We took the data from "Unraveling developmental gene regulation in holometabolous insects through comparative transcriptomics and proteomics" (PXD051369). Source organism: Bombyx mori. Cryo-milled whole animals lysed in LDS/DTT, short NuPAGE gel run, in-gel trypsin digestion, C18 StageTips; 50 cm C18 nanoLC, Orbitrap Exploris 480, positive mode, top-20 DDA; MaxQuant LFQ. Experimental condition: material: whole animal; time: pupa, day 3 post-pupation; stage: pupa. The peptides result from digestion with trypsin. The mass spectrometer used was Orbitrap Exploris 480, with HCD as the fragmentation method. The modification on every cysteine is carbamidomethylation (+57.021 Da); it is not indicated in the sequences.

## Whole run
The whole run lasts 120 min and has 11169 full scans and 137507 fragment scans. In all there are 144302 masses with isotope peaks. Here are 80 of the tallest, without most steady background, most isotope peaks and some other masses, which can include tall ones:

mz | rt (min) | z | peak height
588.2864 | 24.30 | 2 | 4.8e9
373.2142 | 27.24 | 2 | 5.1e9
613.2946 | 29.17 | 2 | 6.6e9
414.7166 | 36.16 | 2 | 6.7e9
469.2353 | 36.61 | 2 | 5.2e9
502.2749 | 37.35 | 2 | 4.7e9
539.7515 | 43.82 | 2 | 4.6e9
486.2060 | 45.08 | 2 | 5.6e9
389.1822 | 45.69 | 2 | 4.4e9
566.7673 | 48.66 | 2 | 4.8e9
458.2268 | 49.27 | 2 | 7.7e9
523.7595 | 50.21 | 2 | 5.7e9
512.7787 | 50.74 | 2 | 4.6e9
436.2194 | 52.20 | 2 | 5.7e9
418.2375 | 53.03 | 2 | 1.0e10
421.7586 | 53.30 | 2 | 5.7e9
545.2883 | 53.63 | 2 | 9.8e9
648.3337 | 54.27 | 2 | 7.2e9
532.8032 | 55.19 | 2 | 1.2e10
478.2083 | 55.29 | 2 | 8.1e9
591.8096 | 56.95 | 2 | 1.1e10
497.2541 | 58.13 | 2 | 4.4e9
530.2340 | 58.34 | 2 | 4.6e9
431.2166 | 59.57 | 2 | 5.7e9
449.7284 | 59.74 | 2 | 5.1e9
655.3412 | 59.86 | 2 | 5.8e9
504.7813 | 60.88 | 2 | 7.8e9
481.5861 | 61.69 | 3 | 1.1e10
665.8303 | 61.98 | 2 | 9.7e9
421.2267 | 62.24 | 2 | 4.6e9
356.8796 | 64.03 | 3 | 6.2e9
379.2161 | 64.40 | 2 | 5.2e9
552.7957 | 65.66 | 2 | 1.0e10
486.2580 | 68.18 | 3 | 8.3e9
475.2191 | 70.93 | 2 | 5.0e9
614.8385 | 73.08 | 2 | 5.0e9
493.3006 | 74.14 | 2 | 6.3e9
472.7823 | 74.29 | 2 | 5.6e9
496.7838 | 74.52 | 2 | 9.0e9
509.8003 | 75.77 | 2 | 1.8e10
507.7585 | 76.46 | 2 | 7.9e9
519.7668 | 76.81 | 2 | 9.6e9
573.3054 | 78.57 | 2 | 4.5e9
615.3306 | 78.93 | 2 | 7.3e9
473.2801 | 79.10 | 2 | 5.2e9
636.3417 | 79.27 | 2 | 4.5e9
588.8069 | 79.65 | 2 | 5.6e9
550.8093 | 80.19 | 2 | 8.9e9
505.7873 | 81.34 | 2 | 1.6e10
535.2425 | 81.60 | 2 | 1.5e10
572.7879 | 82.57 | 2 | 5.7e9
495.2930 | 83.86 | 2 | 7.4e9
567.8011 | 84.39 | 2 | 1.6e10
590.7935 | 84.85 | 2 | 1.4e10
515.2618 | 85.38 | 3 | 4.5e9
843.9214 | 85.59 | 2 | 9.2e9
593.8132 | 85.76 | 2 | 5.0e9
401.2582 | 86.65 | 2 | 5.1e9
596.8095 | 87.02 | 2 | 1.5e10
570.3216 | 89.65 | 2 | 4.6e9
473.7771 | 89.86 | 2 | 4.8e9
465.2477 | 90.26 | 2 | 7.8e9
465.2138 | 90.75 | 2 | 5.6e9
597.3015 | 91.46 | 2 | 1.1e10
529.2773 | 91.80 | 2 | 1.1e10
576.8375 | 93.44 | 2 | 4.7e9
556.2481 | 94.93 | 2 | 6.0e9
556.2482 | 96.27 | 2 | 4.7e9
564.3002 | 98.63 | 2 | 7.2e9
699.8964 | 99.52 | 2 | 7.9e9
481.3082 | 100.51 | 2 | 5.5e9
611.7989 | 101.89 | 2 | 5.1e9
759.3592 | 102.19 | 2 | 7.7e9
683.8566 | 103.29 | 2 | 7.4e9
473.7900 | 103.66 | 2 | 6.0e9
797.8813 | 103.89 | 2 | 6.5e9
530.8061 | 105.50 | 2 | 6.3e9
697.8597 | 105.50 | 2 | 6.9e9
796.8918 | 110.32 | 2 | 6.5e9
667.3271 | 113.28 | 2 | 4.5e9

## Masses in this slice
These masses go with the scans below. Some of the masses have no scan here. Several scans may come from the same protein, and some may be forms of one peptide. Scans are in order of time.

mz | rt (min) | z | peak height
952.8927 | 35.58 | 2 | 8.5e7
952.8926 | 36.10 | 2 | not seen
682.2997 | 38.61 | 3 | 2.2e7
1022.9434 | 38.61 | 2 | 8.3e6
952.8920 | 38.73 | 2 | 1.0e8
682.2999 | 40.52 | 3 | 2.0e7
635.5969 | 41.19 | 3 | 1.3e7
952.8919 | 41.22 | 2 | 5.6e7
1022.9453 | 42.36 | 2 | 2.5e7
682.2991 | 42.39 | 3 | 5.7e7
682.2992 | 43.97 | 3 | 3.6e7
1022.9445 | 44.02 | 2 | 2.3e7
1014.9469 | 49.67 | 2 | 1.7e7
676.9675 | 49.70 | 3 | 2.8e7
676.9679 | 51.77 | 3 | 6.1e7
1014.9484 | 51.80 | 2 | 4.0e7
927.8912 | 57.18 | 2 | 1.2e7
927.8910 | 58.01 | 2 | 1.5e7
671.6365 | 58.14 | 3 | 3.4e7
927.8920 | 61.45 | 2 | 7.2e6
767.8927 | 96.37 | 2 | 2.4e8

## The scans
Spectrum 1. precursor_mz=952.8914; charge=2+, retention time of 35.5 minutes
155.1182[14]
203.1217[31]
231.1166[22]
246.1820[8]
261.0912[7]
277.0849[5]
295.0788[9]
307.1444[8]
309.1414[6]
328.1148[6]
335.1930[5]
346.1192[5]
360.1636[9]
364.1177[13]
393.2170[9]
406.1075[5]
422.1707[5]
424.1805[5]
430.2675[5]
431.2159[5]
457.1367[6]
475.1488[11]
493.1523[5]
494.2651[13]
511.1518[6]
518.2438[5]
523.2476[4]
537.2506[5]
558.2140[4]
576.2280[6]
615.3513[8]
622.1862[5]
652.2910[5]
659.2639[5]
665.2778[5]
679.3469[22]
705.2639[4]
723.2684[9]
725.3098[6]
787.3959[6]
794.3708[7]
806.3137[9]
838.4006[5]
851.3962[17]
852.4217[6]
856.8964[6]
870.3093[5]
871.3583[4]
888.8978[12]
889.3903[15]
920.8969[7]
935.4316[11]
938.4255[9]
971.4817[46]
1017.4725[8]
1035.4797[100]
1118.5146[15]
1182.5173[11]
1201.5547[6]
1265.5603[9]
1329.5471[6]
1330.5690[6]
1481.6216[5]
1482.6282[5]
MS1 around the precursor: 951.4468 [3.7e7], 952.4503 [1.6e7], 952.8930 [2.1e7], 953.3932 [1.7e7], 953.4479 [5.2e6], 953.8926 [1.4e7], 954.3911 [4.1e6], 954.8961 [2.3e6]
Rank 1: VMESEMM(+31.99)PSGDGQTM(+15.99)VK, 60% or VMESEM(+31.99)MPSGDGQTM(+15.99)VK, 30%
These differ only in where the modification sits.
Protein: Sex-specific storage-protein 1 (SP1, P09179)
Peak identities (first sequence): 203.1217 -> a2, 231.1166 -> b2, 246.1820 -> y2, 261.0912 -> int ME, 295.0788 -> int MM(+31.99), 360.1636 -> b3, 393.2170 -> y3, 430.2675 -> y4-CH4SO, 494.2651 -> y4, 511.1518 -> int SEMM(+31.99), 518.2438 -> y10 2+, 576.2280 -> b5, 615.3513 -> y6-CH4SO, 665.2778 -> y12 2+, 679.3469 -> y6, 787.3959 -> y8-CH4SO, 794.3708 -> y7, 851.3962 -> y8, 870.3093 -> b7, 920.8969 -> precursor-CH4SO 2+, 938.4255 -> y9, 971.4817 -> y10-CH4SO, 1017.4725 -> y10-H2O, 1035.4797 -> y10, 1265.5603 -> y12-CH4SO, 1329.5471 -> y12, 1481.6216 -> y14-CH4SO, 1482.6282 -> y14-CH4SO M+1

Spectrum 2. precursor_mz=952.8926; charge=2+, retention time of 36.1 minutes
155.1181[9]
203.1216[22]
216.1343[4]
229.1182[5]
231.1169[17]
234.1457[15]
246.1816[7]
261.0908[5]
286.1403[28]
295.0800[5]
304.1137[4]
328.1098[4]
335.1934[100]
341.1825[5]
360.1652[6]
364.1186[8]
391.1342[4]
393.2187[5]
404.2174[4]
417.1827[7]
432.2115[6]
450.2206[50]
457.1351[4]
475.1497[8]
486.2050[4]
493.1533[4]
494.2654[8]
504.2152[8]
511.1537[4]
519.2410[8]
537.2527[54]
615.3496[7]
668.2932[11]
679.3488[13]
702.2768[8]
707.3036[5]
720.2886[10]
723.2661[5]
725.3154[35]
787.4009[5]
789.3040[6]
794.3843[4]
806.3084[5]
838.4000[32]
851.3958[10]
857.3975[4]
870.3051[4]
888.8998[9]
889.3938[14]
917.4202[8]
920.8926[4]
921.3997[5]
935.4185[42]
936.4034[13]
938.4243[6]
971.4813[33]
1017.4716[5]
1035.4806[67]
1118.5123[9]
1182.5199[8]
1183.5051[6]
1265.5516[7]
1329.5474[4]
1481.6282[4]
Rank 1: VMESEM(+31.99)MPSGDGQTM(+15.99)VK, 55% or VMESEMM(+31.99)PSGDGQTM(+15.99)VK, 35%
These differ only in where the modification sits.
Protein: Sex-specific storage-protein 1 (SP1, P09179)
Peak identities (first sequence): 203.1216 -> a2, 231.1169 -> b2, 246.1816 -> y2, 360.1652 -> b3, 393.2187 -> y3, 494.2654 -> y4, 511.1537 -> int SEM(+31.99)M, 615.3496 -> y6-CH4SO, 679.3488 -> y6, 787.4009 -> y8-CH4SO, 794.3843 -> y7, 851.3958 -> y8, 870.3051 -> b7, 920.8926 -> precursor-CH4SO 2+, 921.3997 -> y9-NH3, 938.4243 -> y9, 971.4813 -> y10-CH4SO, 1017.4716 -> y10-H2O, 1035.4806 -> y10, 1265.5516 -> y12-CH4SO, 1329.5474 -> y12, 1481.6282 -> y14-CH4SO

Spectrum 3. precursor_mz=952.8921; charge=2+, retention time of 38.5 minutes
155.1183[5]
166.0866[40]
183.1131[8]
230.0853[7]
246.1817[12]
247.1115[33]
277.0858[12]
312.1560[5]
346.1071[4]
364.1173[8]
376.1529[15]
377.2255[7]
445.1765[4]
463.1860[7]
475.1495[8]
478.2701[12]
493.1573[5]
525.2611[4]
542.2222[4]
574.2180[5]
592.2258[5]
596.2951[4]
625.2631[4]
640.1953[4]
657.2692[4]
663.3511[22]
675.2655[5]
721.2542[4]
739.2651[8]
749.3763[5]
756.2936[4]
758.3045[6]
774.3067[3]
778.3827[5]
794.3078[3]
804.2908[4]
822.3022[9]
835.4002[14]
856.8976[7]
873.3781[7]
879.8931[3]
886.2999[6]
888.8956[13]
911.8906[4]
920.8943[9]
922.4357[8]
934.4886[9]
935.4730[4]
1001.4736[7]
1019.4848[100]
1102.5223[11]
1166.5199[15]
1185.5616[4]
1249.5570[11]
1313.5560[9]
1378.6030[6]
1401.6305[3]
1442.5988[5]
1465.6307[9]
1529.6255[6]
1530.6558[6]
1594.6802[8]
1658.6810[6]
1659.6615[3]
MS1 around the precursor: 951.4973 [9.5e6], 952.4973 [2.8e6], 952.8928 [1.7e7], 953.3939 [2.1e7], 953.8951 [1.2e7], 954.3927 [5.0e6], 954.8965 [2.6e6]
Rank 1: VM(+15.99)ESEMM(+31.99)PSGDGQTMVK, 65% or VM(+15.99)ESEM(+31.99)MPSGDGQTMVK, 20%
These differ only in where the modification sits.
Protein: Sex-specific storage-protein 1 (SP1, P09179)
Peak identities (first sequence): 183.1131 -> b2-CH4SO, 246.1817 -> y2, 247.1115 -> b2, 277.0858 -> int M(+15.99)E, 312.1560 -> b3-CH4SO, 346.1071 -> int M(+15.99)ES-H2O, 364.1173 -> int M(+15.99)ES, 376.1529 -> b3, 377.2255 -> y3, 445.1765 -> b4-H2O, 463.1860 -> b4, 478.2701 -> y4, 493.1573 -> int M(+15.99)ESE, 542.2222 -> int PSGDGQ, 574.2180 -> b5-H2O, 592.2258 -> b5, 663.3511 -> y6, 778.3827 -> y7, 822.3022 -> b7-CH4SO, 835.4002 -> y8, 886.2999 -> b7, 920.8943 -> precursor-CH4SO 2+, 922.4357 -> y9, 1001.4736 -> y10-H2O, 1019.4848 -> y10, 1313.5560 -> y12, 1442.5988 -> y13, 1529.6255 -> y14, 1658.6810 -> y15

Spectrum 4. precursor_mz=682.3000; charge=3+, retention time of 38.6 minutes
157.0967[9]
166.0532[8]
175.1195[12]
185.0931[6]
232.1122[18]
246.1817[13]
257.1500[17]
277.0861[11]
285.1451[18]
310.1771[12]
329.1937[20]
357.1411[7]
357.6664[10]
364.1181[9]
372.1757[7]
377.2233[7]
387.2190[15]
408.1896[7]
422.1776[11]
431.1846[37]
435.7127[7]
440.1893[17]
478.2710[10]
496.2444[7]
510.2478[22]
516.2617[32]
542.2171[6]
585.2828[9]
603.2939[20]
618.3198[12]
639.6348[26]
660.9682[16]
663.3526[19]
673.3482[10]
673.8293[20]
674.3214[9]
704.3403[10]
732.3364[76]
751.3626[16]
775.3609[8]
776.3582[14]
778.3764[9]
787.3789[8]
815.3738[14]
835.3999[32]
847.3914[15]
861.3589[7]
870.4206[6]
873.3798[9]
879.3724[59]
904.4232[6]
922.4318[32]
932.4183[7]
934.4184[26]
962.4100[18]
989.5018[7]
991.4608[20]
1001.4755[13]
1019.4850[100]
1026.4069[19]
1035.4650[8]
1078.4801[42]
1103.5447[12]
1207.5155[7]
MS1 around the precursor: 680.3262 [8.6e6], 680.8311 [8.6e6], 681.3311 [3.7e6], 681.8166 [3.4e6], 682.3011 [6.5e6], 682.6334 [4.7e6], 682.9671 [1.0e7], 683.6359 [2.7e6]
Rank 1: RVMESEM(+15.99)M(+15.99)PSGDGQTMVK, 99%
Protein: Sex-specific storage-protein 1 (SP1, P09179)
Peak identities: 157.0967 -> int PS-CO, 185.0931 -> int PS, 246.1817 -> y2, 277.0861 -> int EM(+15.99), 357.1411 -> int PSGD, 357.6664 -> b6-H2O 2+, 364.1181 -> int SEM(+15.99), 377.2233 -> y3, 387.2190 -> b3, 431.1846 -> b7-H2O 2+, 440.1893 -> b7 2+, 478.2710 -> y4, 510.2478 -> y10 2+, 516.2617 -> b4, 585.2828 -> b5-H2O, 603.2939 -> b5, 660.9682 -> precursor-CH4SO 3+, 663.3526 -> y6, 704.3403 -> a6, 732.3364 -> b6, 778.3764 -> y7, 815.3738 -> b7-CH4SO, 835.3999 -> y8, 861.3589 -> b7-H2O, 879.3724 -> b7, 904.4232 -> y9-H2O, 922.4318 -> y9, 962.4100 -> b8-CH4SO, 1001.4755 -> y10-H2O, 1019.4850 -> y10, 1026.4069 -> b8

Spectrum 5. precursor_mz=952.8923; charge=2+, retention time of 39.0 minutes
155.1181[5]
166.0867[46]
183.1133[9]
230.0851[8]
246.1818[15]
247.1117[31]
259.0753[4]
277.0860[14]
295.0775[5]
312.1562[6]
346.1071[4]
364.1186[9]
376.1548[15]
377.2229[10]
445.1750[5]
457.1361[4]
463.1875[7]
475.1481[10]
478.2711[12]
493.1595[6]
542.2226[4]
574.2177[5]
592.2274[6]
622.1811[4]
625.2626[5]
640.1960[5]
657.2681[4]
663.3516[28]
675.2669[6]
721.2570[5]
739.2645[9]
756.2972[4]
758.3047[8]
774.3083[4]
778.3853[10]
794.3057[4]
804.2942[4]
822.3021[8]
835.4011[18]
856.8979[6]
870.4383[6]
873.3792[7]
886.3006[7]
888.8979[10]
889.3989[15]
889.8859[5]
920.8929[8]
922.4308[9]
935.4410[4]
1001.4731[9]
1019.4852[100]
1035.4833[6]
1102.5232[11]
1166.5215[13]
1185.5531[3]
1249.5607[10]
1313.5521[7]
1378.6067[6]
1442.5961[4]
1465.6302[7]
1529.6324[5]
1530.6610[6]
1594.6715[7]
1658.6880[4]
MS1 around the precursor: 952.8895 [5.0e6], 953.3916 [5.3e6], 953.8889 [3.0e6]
Relative to scan 4, this peptide measures about 140.11 Da lighter. Recurring here: scan 4's y2, y3, y4, y6, y7, y8, y9 and y10. Shifted by that mass: that scan's b3 to 247.1117 (b2 here), b4 to 376.1548 (b3 here), b5 to 463.1875 (b4 here), b6 to 592.2274 (b5 here), b8 to 886.3006 (b7 here).
Rank 1: VM(+15.99)ESEMM(+31.99)PSGDGQTMVK, 60% or VM(+15.99)ESEM(+31.99)MPSGDGQTMVK, 25%
These differ only in where the modification sits.
Protein: Sex-specific storage-protein 1 (SP1, P09179)
Peak identities (first sequence): 183.1133 -> b2-CH4SO, 246.1818 -> y2, 247.1117 -> b2, 259.0753 -> int M(+15.99)E-H2O, 277.0860 -> int M(+15.99)E, 295.0775 -> int MM(+31.99), 312.1562 -> b3-CH4SO, 346.1071 -> int M(+15.99)ES-H2O, 364.1186 -> int M(+15.99)ES, 376.1548 -> b3, 377.2229 -> y3, 445.1750 -> b4-H2O, 463.1875 -> b4, 478.2711 -> y4, 493.1595 -> int M(+15.99)ESE, 542.2226 -> int PSGDGQ, 574.2177 -> b5-H2O, 592.2274 -> b5, 663.3516 -> y6, 778.3853 -> y7, 822.3021 -> b7-CH4SO, 835.4011 -> y8, 886.3006 -> b7, 920.8929 -> precursor-CH4SO 2+, 922.4308 -> y9, 1001.4731 -> y10-H2O, 1019.4852 -> y10, 1313.5521 -> y12, 1442.5961 -> y13, 1529.6324 -> y14, 1658.6880 -> y15

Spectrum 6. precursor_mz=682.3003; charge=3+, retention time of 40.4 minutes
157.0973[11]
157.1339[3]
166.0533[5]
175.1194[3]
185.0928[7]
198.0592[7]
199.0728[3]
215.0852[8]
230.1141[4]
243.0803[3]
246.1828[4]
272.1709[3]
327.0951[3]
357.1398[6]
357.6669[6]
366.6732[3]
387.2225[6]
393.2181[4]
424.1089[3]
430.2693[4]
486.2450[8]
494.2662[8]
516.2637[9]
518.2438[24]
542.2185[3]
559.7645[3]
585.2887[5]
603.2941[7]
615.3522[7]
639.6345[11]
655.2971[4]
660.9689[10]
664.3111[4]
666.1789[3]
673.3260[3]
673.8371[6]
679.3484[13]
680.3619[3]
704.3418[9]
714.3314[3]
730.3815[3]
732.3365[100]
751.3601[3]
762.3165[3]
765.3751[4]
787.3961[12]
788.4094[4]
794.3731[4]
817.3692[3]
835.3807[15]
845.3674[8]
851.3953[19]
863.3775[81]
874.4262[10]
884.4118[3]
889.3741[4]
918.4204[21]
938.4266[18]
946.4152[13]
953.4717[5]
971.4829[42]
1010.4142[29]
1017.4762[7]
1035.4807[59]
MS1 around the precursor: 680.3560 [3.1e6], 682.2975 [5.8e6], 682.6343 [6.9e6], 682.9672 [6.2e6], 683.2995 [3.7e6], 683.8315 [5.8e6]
Same precursor as scan 4, but 2 min later. A modification may sit on another residue here, which would move the fragments between the two sites. Recurring here: that scan's b3, b4, b5, b6 and y2.
Rank 1: RVMESEMM(+15.99)PSGDGQTM(+15.99)VK, 99%
Protein: Sex-specific storage-protein 1 (SP1, P09179)
Peak identities: 157.0973 -> int PS-CO, 185.0928 -> int PS, 230.1141 -> int QT, 246.1828 -> y2, 357.1398 -> int PSGD, 357.6669 -> b6-H2O 2+, 366.6732 -> b6 2+, 387.2225 -> b3, 393.2181 -> y3, 430.2693 -> y4-CH4SO, 486.2450 -> y10-CH4SO 2+, 494.2662 -> y4, 516.2637 -> b4, 518.2438 -> y10 2+, 542.2185 -> int PSGDGQ, 585.2887 -> b5-H2O, 603.2941 -> b5, 615.3522 -> y6-CH4SO, 660.9689 -> precursor-CH4SO 3+, 679.3484 -> y6, 704.3418 -> a6, 714.3314 -> b6-H2O, 732.3365 -> b6, 787.3961 -> y8-CH4SO, 794.3731 -> y7, 835.3807 -> a7, 845.3674 -> b7-H2O, 851.3953 -> y8, 863.3775 -> b7, 874.4262 -> y9-CH4SO, 938.4266 -> y9, 946.4152 -> b8-CH4SO, 971.4829 -> y10-CH4SO, 1010.4142 -> b8, 1017.4762 -> y10-H2O, 1035.4807 -> y10

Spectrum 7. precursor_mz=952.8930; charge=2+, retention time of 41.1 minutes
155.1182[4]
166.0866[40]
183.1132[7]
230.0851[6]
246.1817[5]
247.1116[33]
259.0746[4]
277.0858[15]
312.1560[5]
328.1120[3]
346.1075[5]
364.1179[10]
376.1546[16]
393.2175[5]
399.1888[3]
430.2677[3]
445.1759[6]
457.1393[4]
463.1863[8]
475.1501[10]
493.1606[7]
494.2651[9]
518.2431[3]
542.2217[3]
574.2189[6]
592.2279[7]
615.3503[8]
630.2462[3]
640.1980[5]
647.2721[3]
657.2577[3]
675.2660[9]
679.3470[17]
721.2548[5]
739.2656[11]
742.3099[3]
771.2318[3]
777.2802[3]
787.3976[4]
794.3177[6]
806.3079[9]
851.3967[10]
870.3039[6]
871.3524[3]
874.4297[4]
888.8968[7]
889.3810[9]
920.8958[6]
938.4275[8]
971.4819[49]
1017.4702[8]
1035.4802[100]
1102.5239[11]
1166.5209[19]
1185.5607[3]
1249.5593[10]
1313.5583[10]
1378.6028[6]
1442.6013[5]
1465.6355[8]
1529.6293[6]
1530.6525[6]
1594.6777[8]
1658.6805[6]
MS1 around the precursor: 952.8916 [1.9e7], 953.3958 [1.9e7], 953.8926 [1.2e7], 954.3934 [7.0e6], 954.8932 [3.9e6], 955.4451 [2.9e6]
Compared with scan 6, the neutral mass is about 140.11 Da lighter. The peaks in common include scan 6's y2, y3, y4, y6, y8, y9, y10 and y10 2+. Moved by the same mass: that scan's b8 to 870.3039 (b7 here).
Rank 1: VMESEM(+31.99)MPSGDGQTM(+15.99)VK, 75% or VM(+31.99)ESEMMPSGDGQTM(+15.99)VK, 10%
These differ only in where the modification sits.
Protein: Sex-specific storage-protein 1 (SP1, P09179)
Peak identities (first sequence): 246.1817 -> y2, 393.2175 -> y3, 430.2677 -> y4-CH4SO, 494.2651 -> y4, 518.2431 -> y10 2+, 542.2217 -> int PSGDGQ, 615.3503 -> y6-CH4SO, 679.3470 -> y6, 721.2548 -> b6-H2O, 739.2656 -> b6, 787.3976 -> y8-CH4SO, 851.3967 -> y8, 870.3039 -> b7, 874.4297 -> y9-CH4SO, 920.8958 -> precursor-CH4SO 2+, 938.4275 -> y9, 971.4819 -> y10-CH4SO, 1017.4702 -> y10-H2O, 1035.4802 -> y10, 1102.5239 -> y11-CH4SO, 1166.5209 -> y11

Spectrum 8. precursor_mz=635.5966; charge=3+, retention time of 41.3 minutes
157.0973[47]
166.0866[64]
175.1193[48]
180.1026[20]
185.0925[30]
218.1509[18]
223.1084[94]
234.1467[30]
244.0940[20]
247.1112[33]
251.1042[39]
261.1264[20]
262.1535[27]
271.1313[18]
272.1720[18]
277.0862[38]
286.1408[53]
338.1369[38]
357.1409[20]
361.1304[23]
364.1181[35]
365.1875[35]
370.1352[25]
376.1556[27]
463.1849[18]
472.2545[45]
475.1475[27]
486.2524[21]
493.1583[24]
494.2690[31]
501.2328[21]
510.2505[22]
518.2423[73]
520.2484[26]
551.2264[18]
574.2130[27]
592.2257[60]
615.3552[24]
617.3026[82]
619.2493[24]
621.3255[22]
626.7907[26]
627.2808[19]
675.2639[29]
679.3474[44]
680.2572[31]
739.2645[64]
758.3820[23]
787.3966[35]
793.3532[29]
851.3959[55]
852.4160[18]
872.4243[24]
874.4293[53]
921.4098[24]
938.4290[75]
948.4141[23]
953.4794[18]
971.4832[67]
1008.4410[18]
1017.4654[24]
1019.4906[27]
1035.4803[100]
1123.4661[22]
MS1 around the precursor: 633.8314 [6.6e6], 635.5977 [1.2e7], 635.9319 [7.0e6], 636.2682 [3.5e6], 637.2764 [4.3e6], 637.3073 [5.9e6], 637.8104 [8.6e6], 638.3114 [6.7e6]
Rank 1: VMESEM(+31.99)MPSGDGQTM(+15.99)VK, 25% or VM(+31.99)ESEMMPSGDGQTM(+15.99)VK, 10% or other, 65%
These differ only in where the modification sits.
Protein: Sex-specific storage-protein 1 (SP1, P09179), if the peptide is right
Peak identities (first sequence): 357.1409 -> int PSGD, 494.2690 -> y4, 518.2423 -> y10 2+, 679.3474 -> y6, 739.2645 -> b6, 787.3966 -> y8-CH4SO, 851.3959 -> y8, 874.4293 -> y9-CH4SO, 921.4098 -> y9-NH3, 938.4290 -> y9, 971.4832 -> y10-CH4SO, 1017.4654 -> y10-H2O, 1035.4803 -> y10

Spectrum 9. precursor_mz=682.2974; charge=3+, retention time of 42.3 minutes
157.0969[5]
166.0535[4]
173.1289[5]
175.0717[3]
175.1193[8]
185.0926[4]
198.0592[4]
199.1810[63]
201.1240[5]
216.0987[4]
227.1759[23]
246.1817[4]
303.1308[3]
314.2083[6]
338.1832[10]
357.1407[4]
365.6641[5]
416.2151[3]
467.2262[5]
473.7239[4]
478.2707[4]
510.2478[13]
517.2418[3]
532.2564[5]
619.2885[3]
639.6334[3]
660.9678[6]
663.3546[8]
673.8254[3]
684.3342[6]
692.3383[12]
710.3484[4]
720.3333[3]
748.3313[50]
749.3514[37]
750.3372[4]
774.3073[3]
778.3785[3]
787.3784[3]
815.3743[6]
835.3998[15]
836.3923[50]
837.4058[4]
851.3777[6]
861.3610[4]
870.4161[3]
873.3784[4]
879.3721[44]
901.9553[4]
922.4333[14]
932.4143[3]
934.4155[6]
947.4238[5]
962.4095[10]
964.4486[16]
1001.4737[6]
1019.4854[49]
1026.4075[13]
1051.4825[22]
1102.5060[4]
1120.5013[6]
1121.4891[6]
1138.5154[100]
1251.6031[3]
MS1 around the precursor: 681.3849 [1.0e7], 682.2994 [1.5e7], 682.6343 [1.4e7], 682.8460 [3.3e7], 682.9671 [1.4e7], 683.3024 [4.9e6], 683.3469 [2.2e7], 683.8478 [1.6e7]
Same precursor as scan 4, but 4 min later. A modification may sit on another residue here, which would move the fragments between the two sites. Recurring here: that scan's y2, y4, y6, y7, y8, y9, y10 and y10 2+.
Rank 1: RVM(+15.99)ESEMM(+15.99)PSGDGQTMVK, 99%
Protein: Sex-specific storage-protein 1 (SP1, P09179)
Peak identities: 246.1817 -> y2, 357.1407 -> int PSGD, 365.6641 -> b6-H2O 2+, 478.2707 -> y4, 510.2478 -> y10 2+, 532.2564 -> b4, 619.2885 -> b5, 660.9678 -> precursor-CH4SO 3+, 663.3546 -> y6, 684.3342 -> b6-CH4SO, 720.3333 -> a6, 748.3313 -> b6, 778.3785 -> y7, 815.3743 -> b7-CH4SO, 835.3998 -> y8, 851.3777 -> a7, 861.3610 -> b7-H2O, 879.3721 -> b7, 922.4333 -> y9, 962.4095 -> b8-CH4SO, 1001.4737 -> y10-H2O, 1019.4854 -> y10, 1026.4075 -> b8
Further peaks fit a co-eluting peptide: LISSQSGPQEYR, 2+, precursor 682.84. Ions: 175.1193 -> y1, 227.1759 -> b2, 314.2083 -> b3, 338.1832 -> y2, 467.2262 -> y3, 692.3383 -> y5, 836.3923 -> y7, 964.4486 -> y8, 1051.4825 -> y9, 1138.5154 -> y10, 1251.6031 -> y11

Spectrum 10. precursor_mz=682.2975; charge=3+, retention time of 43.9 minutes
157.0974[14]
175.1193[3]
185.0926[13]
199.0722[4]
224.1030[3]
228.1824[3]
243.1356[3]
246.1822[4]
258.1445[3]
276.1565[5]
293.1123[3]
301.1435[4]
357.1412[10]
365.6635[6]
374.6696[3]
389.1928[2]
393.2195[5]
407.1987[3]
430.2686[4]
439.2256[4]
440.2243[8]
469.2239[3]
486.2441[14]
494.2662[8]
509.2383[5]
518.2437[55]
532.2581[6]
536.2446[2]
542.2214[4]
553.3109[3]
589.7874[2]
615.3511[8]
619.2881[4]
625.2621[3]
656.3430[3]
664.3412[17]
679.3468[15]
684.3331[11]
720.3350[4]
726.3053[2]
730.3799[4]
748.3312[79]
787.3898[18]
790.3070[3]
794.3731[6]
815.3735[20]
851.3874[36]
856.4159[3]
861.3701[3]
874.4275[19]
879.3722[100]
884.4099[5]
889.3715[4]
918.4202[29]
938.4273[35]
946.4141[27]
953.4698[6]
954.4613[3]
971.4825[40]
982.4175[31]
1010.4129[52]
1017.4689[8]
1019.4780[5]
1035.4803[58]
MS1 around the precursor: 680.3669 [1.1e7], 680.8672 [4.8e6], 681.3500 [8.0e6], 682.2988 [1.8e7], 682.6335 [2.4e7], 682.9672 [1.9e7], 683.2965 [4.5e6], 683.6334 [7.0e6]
Same precursor as scan 9, but 2 min later. A modification may sit on another residue here, which would move the fragments between the two sites. Shared peaks include that scan's b4, b5, b6, b7 and y2.
Rank 1: RVM(+15.99)ESEMMPSGDGQTM(+15.99)VK, 99%
Protein: Sex-specific storage-protein 1 (SP1, P09179)
Peak identities: 157.0974 -> int PS-CO, 185.0926 -> int PS, 228.1824 -> a2, 246.1822 -> y2, 301.1435 -> b5-H2O 2+, 357.1412 -> int PSGD, 365.6635 -> b6-H2O 2+, 374.6696 -> b6 2+, 393.2195 -> y3, 430.2686 -> y4-CH4SO, 486.2441 -> y10-CH4SO 2+, 494.2662 -> y4, 509.2383 -> y10-H2O 2+, 518.2437 -> y10 2+, 532.2581 -> b4, 542.2214 -> int PSGDGQ, 615.3511 -> y6-CH4SO, 619.2881 -> b5, 679.3468 -> y6, 684.3331 -> b6-CH4SO, 720.3350 -> a6, 730.3799 -> y7-CH4SO, 748.3312 -> b6, 794.3731 -> y7, 815.3735 -> b7-CH4SO, 851.3874 -> y8, 874.4275 -> y9-CH4SO, 879.3722 -> b7, 938.4273 -> y9, 946.4141 -> b8-CH4SO, 971.4825 -> y10-CH4SO, 982.4175 -> a8, 1010.4129 -> b8, 1017.4689 -> y10-H2O, 1035.4803 -> y10

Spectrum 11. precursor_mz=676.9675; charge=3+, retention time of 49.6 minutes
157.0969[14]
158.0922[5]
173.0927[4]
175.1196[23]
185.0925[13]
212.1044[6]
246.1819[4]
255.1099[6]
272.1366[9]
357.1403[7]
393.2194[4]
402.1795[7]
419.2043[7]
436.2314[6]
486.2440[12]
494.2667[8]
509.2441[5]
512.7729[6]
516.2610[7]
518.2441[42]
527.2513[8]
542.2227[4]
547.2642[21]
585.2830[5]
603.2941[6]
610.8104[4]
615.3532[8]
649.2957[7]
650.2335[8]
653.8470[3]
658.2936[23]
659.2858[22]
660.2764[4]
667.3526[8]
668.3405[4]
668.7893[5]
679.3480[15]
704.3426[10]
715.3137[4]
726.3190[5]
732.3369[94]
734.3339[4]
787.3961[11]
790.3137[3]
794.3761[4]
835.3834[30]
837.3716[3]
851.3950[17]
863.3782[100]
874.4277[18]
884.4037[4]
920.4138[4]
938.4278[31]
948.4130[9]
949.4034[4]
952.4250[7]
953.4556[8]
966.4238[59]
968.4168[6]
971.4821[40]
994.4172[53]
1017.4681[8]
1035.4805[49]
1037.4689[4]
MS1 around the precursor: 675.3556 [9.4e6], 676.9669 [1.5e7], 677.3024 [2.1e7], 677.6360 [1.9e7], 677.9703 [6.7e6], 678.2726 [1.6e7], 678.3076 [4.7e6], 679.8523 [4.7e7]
Relative to scan 9, the neutral mass is about 15.99 Da lighter. The peaks in common include scan 9's y2. Shifted by that mass: that scan's b4 to 516.2610, b5 to 603.2941, b6 to 732.3369, b7 to 863.3782.
Rank 1: RVMESEMMPSGDGQTM(+15.99)VK, 99%
Protein: Sex-specific storage-protein 1 (SP1, P09179)
Peak identities: 157.0969 -> int PS-CO, 185.0925 -> int PS, 246.1819 -> y2, 357.1403 -> int PSGD, 393.2194 -> y3, 486.2440 -> y10-CH4SO 2+, 494.2667 -> y4, 509.2441 -> y10-H2O 2+, 516.2610 -> b4, 518.2441 -> y10 2+, 542.2227 -> int PSGDGQ, 585.2830 -> b5-H2O, 603.2941 -> b5, 679.3480 -> y6, 704.3426 -> a6, 715.3137 -> b6-NH3, 732.3369 -> b6, 787.3961 -> y8-CH4SO, 794.3761 -> y7, 835.3834 -> a7, 851.3950 -> y8, 863.3782 -> b7, 874.4277 -> y9-CH4SO, 920.4138 -> y9-H2O, 938.4278 -> y9, 966.4238 -> a8, 971.4821 -> y10-CH4SO, 994.4172 -> b8, 1017.4681 -> y10-H2O, 1035.4805 -> y10

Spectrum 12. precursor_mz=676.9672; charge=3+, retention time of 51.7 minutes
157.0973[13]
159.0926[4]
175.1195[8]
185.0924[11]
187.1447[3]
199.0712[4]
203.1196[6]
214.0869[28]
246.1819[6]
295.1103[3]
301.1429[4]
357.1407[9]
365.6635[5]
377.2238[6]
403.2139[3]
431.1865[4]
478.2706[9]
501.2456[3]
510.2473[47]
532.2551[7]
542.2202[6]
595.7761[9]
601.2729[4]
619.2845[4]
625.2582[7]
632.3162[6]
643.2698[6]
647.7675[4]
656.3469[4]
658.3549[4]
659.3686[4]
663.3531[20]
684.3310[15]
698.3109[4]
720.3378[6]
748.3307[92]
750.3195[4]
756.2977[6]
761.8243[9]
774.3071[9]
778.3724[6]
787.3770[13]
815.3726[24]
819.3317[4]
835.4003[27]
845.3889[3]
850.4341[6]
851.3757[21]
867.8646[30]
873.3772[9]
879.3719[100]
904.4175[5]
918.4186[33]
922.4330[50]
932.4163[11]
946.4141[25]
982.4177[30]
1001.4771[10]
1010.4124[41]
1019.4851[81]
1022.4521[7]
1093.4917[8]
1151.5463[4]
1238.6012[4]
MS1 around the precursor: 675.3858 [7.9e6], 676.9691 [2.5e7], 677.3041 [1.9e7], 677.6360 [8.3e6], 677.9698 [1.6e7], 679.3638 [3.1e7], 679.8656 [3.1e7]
Compared with scan 9, the neutral mass is about 15.99 Da lighter. Shared peaks include that scan's y2, y4, y6, y7, y8, y9, y10 and y10 2+. Moved by the same mass: scan 9's b8 to 1010.4124.
Rank 1: RVM(+15.99)ESEMMPSGDGQTMVK, 99%
Protein: Sex-specific storage-protein 1 (SP1, P09179)
Peak identities: 157.0973 -> int PS-CO, 185.0924 -> int PS, 246.1819 -> y2, 301.1429 -> b5-H2O 2+, 357.1407 -> int PSGD, 365.6635 -> b6-H2O 2+, 377.2238 -> y3, 403.2139 -> b3, 431.1865 -> b7-H2O 2+, 478.2706 -> y4, 501.2456 -> y10-H2O 2+, 510.2473 -> y10 2+, 532.2551 -> b4, 542.2202 -> int PSGDGQ, 601.2729 -> b5-H2O, 619.2845 -> b5, 663.3531 -> y6, 684.3310 -> b6-CH4SO, 720.3378 -> a6, 748.3307 -> b6, 778.3724 -> y7, 815.3726 -> b7-CH4SO, 835.4003 -> y8, 851.3757 -> a7, 879.3719 -> b7, 904.4175 -> y9-H2O, 922.4330 -> y9, 946.4141 -> b8-CH4SO, 982.4177 -> a8, 1001.4771 -> y10-H2O, 1010.4124 -> b8, 1019.4851 -> y10

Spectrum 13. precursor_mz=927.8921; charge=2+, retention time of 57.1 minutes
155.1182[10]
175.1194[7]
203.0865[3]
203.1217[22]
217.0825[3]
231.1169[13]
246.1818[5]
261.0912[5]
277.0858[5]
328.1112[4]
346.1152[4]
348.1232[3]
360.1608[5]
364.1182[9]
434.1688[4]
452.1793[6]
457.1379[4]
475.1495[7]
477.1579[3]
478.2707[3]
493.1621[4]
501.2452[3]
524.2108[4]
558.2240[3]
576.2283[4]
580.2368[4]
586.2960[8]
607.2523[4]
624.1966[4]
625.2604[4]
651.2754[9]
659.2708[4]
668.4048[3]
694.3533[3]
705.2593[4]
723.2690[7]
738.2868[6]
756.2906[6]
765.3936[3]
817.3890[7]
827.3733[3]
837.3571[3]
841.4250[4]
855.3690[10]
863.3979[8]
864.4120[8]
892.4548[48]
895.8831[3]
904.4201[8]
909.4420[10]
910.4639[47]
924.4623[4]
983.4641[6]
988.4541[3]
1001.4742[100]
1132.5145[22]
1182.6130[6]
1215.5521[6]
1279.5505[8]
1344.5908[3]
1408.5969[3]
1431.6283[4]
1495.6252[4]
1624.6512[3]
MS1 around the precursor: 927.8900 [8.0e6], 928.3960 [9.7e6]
Rank 1: VMESEM(+15.99)MPSGD(-18.01)GQTMVK, 80% or other, 20%
Protein: Sex-specific storage-protein 1 (SP1, P09179), if the peptide is right
Peak identities: 203.1217 -> a2, 217.0825 -> int ES, 231.1169 -> b2, 246.1818 -> y2, 261.0912 -> int ME, 277.0858 -> int EM(+15.99), 348.1232 -> int MES, 360.1608 -> b3, 364.1182 -> int SEM(+15.99), 478.2707 -> y4, 493.1621 -> int ESEM(+15.99), 501.2452 -> y10 2+, 524.2108 -> int PSGD(-18.01)GQ, 558.2240 -> b5-H2O, 659.2708 -> b6-CH4SO, 705.2593 -> b6-H2O, 723.2690 -> b6, 817.3890 -> y8, 904.4201 -> y9, 983.4641 -> y10-H2O, 1001.4742 -> y10, 1132.5145 -> y11, 1215.5521 -> y12-CH4SO, 1279.5505 -> y12, 1344.5908 -> y13-CH4SO, 1408.5969 -> y13, 1431.6283 -> y14-CH4SO, 1495.6252 -> y14

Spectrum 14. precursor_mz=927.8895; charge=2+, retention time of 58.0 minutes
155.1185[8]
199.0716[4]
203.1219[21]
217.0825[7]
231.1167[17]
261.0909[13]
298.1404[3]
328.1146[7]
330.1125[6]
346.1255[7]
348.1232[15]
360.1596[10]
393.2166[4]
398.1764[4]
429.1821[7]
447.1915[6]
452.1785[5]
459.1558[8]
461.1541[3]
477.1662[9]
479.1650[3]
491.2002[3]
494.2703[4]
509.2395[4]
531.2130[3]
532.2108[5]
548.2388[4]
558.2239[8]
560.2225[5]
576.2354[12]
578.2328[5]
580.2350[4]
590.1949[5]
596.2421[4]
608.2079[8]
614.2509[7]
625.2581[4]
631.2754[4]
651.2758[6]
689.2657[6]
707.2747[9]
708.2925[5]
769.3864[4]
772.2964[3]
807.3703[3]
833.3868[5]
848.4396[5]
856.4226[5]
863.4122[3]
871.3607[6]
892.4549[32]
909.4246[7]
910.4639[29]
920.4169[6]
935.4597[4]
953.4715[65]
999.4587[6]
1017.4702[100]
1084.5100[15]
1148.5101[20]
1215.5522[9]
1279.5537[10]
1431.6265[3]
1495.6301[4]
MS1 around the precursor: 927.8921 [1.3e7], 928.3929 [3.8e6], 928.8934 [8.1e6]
Rank 1: VMESEMMPSGD(-18.01)GQTM(+15.99)VK, 70% or VMESEMMPSGDGQT(-18.01)M(+15.99)VK, 10% or other, 20%
These differ only in where the modification sits.
Protein: Sex-specific storage-protein 1 (SP1, P09179), if the peptide is right
Peak identities (first sequence): 199.0716 -> int ES-H2O, 203.1219 -> a2, 217.0825 -> int ES, 231.1167 -> b2, 261.0909 -> int ME, 328.1146 -> int ESE-H2O, 330.1125 -> int MES-H2O, 346.1255 -> int ESE, 348.1232 -> int MES, 360.1596 -> b3, 393.2166 -> y3, 429.1821 -> b4-H2O, 447.1915 -> b4, 477.1662 -> int MESE, 479.1650 -> int SEMM, 494.2703 -> y4, 509.2395 -> y10 2+, 548.2388 -> a5, 558.2239 -> b5-H2O, 576.2354 -> b5, 631.2754 -> y12-H2O 2+, 689.2657 -> b6-H2O, 707.2747 -> b6, 769.3864 -> y8-CH4SO, 833.3868 -> y8, 856.4226 -> y9-CH4SO, 920.4169 -> y9, 953.4715 -> y10-CH4SO, 999.4587 -> y10-H2O, 1017.4702 -> y10, 1084.5100 -> y11-CH4SO, 1148.5101 -> y11, 1215.5522 -> y12-CH4SO, 1279.5537 -> y12, 1431.6265 -> y14-CH4SO, 1495.6301 -> y14

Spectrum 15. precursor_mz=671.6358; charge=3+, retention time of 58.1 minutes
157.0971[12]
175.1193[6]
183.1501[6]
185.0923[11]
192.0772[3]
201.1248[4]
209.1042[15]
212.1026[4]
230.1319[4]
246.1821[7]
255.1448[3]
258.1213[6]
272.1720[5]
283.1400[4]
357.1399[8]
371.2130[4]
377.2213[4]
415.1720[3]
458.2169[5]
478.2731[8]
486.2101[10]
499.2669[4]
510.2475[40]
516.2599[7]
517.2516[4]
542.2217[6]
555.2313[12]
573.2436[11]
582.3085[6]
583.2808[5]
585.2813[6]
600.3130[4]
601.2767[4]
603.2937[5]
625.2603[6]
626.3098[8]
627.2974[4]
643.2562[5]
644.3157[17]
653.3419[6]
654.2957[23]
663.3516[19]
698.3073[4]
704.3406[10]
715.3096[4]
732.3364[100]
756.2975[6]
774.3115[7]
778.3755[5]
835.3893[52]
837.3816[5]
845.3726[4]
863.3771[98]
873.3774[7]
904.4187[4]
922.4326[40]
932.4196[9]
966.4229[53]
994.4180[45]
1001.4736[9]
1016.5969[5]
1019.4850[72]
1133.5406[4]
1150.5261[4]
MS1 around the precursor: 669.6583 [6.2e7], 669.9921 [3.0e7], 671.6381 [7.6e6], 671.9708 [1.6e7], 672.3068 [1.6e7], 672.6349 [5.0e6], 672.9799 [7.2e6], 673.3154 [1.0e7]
Relative to scan 12, this peptide measures about 15.99 Da lighter. The peaks in common include that scan's y2, y3, y4, y6, y7, y9, y10 and y10 2+. Shifted by that mass: scan 12's b4 to 516.2599, b5 to 603.2937, b6 to 732.3364, b7 to 863.3771, b8 to 994.4180.
Rank 1: RVMESEMMPSGDGQTMVK, 99%
Protein: Sex-specific storage-protein 1 (SP1, P09179)
Peak identities: 157.0971 -> int PS-CO, 185.0923 -> int PS, 246.1821 -> y2, 357.1399 -> int PSGD, 377.2213 -> y3, 478.2731 -> y4, 510.2475 -> y10 2+, 516.2599 -> b4, 542.2217 -> int PSGDGQ, 585.2813 -> b5-H2O, 603.2937 -> b5, 663.3516 -> y6, 704.3406 -> a6, 715.3096 -> b6-NH3, 732.3364 -> b6, 778.3755 -> y7, 845.3726 -> b7-H2O, 863.3771 -> b7, 904.4187 -> y9-H2O, 922.4326 -> y9, 966.4229 -> a8, 994.4180 -> b8, 1001.4736 -> y10-H2O, 1019.4850 -> y10, 1150.5261 -> y11

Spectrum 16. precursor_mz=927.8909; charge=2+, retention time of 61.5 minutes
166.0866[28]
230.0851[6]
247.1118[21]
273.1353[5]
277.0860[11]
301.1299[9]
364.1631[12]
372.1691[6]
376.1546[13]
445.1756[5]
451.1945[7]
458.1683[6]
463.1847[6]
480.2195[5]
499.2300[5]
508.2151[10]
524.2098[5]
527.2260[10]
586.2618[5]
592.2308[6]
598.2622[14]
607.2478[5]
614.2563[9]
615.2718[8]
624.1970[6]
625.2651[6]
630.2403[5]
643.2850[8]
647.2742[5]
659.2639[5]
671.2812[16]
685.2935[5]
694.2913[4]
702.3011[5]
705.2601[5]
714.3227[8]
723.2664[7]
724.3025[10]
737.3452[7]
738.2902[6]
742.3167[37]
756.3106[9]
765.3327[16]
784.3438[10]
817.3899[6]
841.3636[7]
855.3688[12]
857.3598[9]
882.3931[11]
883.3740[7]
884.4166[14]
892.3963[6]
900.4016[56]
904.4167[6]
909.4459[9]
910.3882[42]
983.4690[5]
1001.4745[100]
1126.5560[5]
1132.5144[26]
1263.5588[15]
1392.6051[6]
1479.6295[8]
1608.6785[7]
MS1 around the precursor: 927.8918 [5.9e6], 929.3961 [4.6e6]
Rank 1: VM(+15.99)ESEMMPSGD(-18.01)GQTMVK, 45% or VM(+15.99)ESEMMPSGDGQT(-18.01)MVK, 35% or other, 20%
These differ only in where the modification sits.
Protein: Sex-specific storage-protein 1 (SP1, P09179), if the peptide is right
Peak identities (first sequence): 247.1118 -> b2, 376.1546 -> b3, 445.1756 -> b4-H2O, 463.1847 -> b4, 524.2098 -> int PSGD(-18.01)GQ, 592.2308 -> b5, 705.2601 -> b6-H2O, 723.2664 -> b6, 817.3899 -> y8, 904.4167 -> y9, 983.4690 -> y10-H2O, 1001.4745 -> y10, 1132.5144 -> y11, 1263.5588 -> y12, 1392.6051 -> y13, 1479.6295 -> y14, 1608.6785 -> y15

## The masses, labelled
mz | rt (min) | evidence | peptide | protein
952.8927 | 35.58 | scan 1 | VMESEMM(+31.99)PSGDGQTM(+15.99)VK (site uncertain) | SP1
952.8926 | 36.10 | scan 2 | VMESEM(+31.99)MPSGDGQTM(+15.99)VK (site uncertain) | SP1
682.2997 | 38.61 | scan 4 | RVMESEM(+15.99)M(+15.99)PSGDGQTMVK | SP1
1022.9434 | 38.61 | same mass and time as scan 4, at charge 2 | RVMESEM(+15.99)M(+15.99)PSGDGQTMVK | SP1
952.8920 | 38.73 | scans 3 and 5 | VM(+15.99)ESEMM(+31.99)PSGDGQTMVK (site uncertain) | SP1
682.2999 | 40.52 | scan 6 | RVMESEMM(+15.99)PSGDGQTM(+15.99)VK | SP1
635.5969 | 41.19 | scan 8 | VMESEM(+31.99)MPSGDGQTM(+15.99)VK (only a guess) | SP1, if the peptide is right
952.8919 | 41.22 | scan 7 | VMESEM(+31.99)MPSGDGQTM(+15.99)VK (site uncertain) | SP1
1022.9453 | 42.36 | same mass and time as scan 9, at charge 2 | RVM(+15.99)ESEMM(+15.99)PSGDGQTMVK | SP1
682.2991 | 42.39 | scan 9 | RVM(+15.99)ESEMM(+15.99)PSGDGQTMVK | SP1
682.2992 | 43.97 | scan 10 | RVM(+15.99)ESEMMPSGDGQTM(+15.99)VK | SP1
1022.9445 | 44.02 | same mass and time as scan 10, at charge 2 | RVM(+15.99)ESEMMPSGDGQTM(+15.99)VK | SP1
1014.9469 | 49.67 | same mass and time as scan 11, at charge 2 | RVMESEMMPSGDGQTM(+15.99)VK | SP1
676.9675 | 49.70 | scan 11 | RVMESEMMPSGDGQTM(+15.99)VK | SP1
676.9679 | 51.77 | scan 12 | RVM(+15.99)ESEMMPSGDGQTMVK | SP1
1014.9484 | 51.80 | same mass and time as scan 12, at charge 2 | RVM(+15.99)ESEMMPSGDGQTMVK | SP1
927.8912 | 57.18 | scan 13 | VMESEM(+15.99)MPSGD(-18.01)GQTMVK (uncertain) | SP1, if the peptide is right
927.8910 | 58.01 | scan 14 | VMESEMMPSGD(-18.01)GQTM(+15.99)VK (uncertain) | SP1, if the peptide is right
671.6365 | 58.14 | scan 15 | RVMESEMMPSGDGQTMVK | SP1
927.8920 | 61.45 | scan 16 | VM(+15.99)ESEMMPSGD(-18.01)GQTMVK (only a guess) | SP1, if the peptide is right
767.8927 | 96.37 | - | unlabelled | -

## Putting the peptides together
- Scans 1, 2, 3, 4, 5, 6, 7, 9, 10, 11, 12 and 15: 2 peptides of Sex-specific storage-protein 1 (SP1, P09179). These scans cover residues 589-606 of its 747 residues. Scans 8, 13, 14 and 16 may belong here too.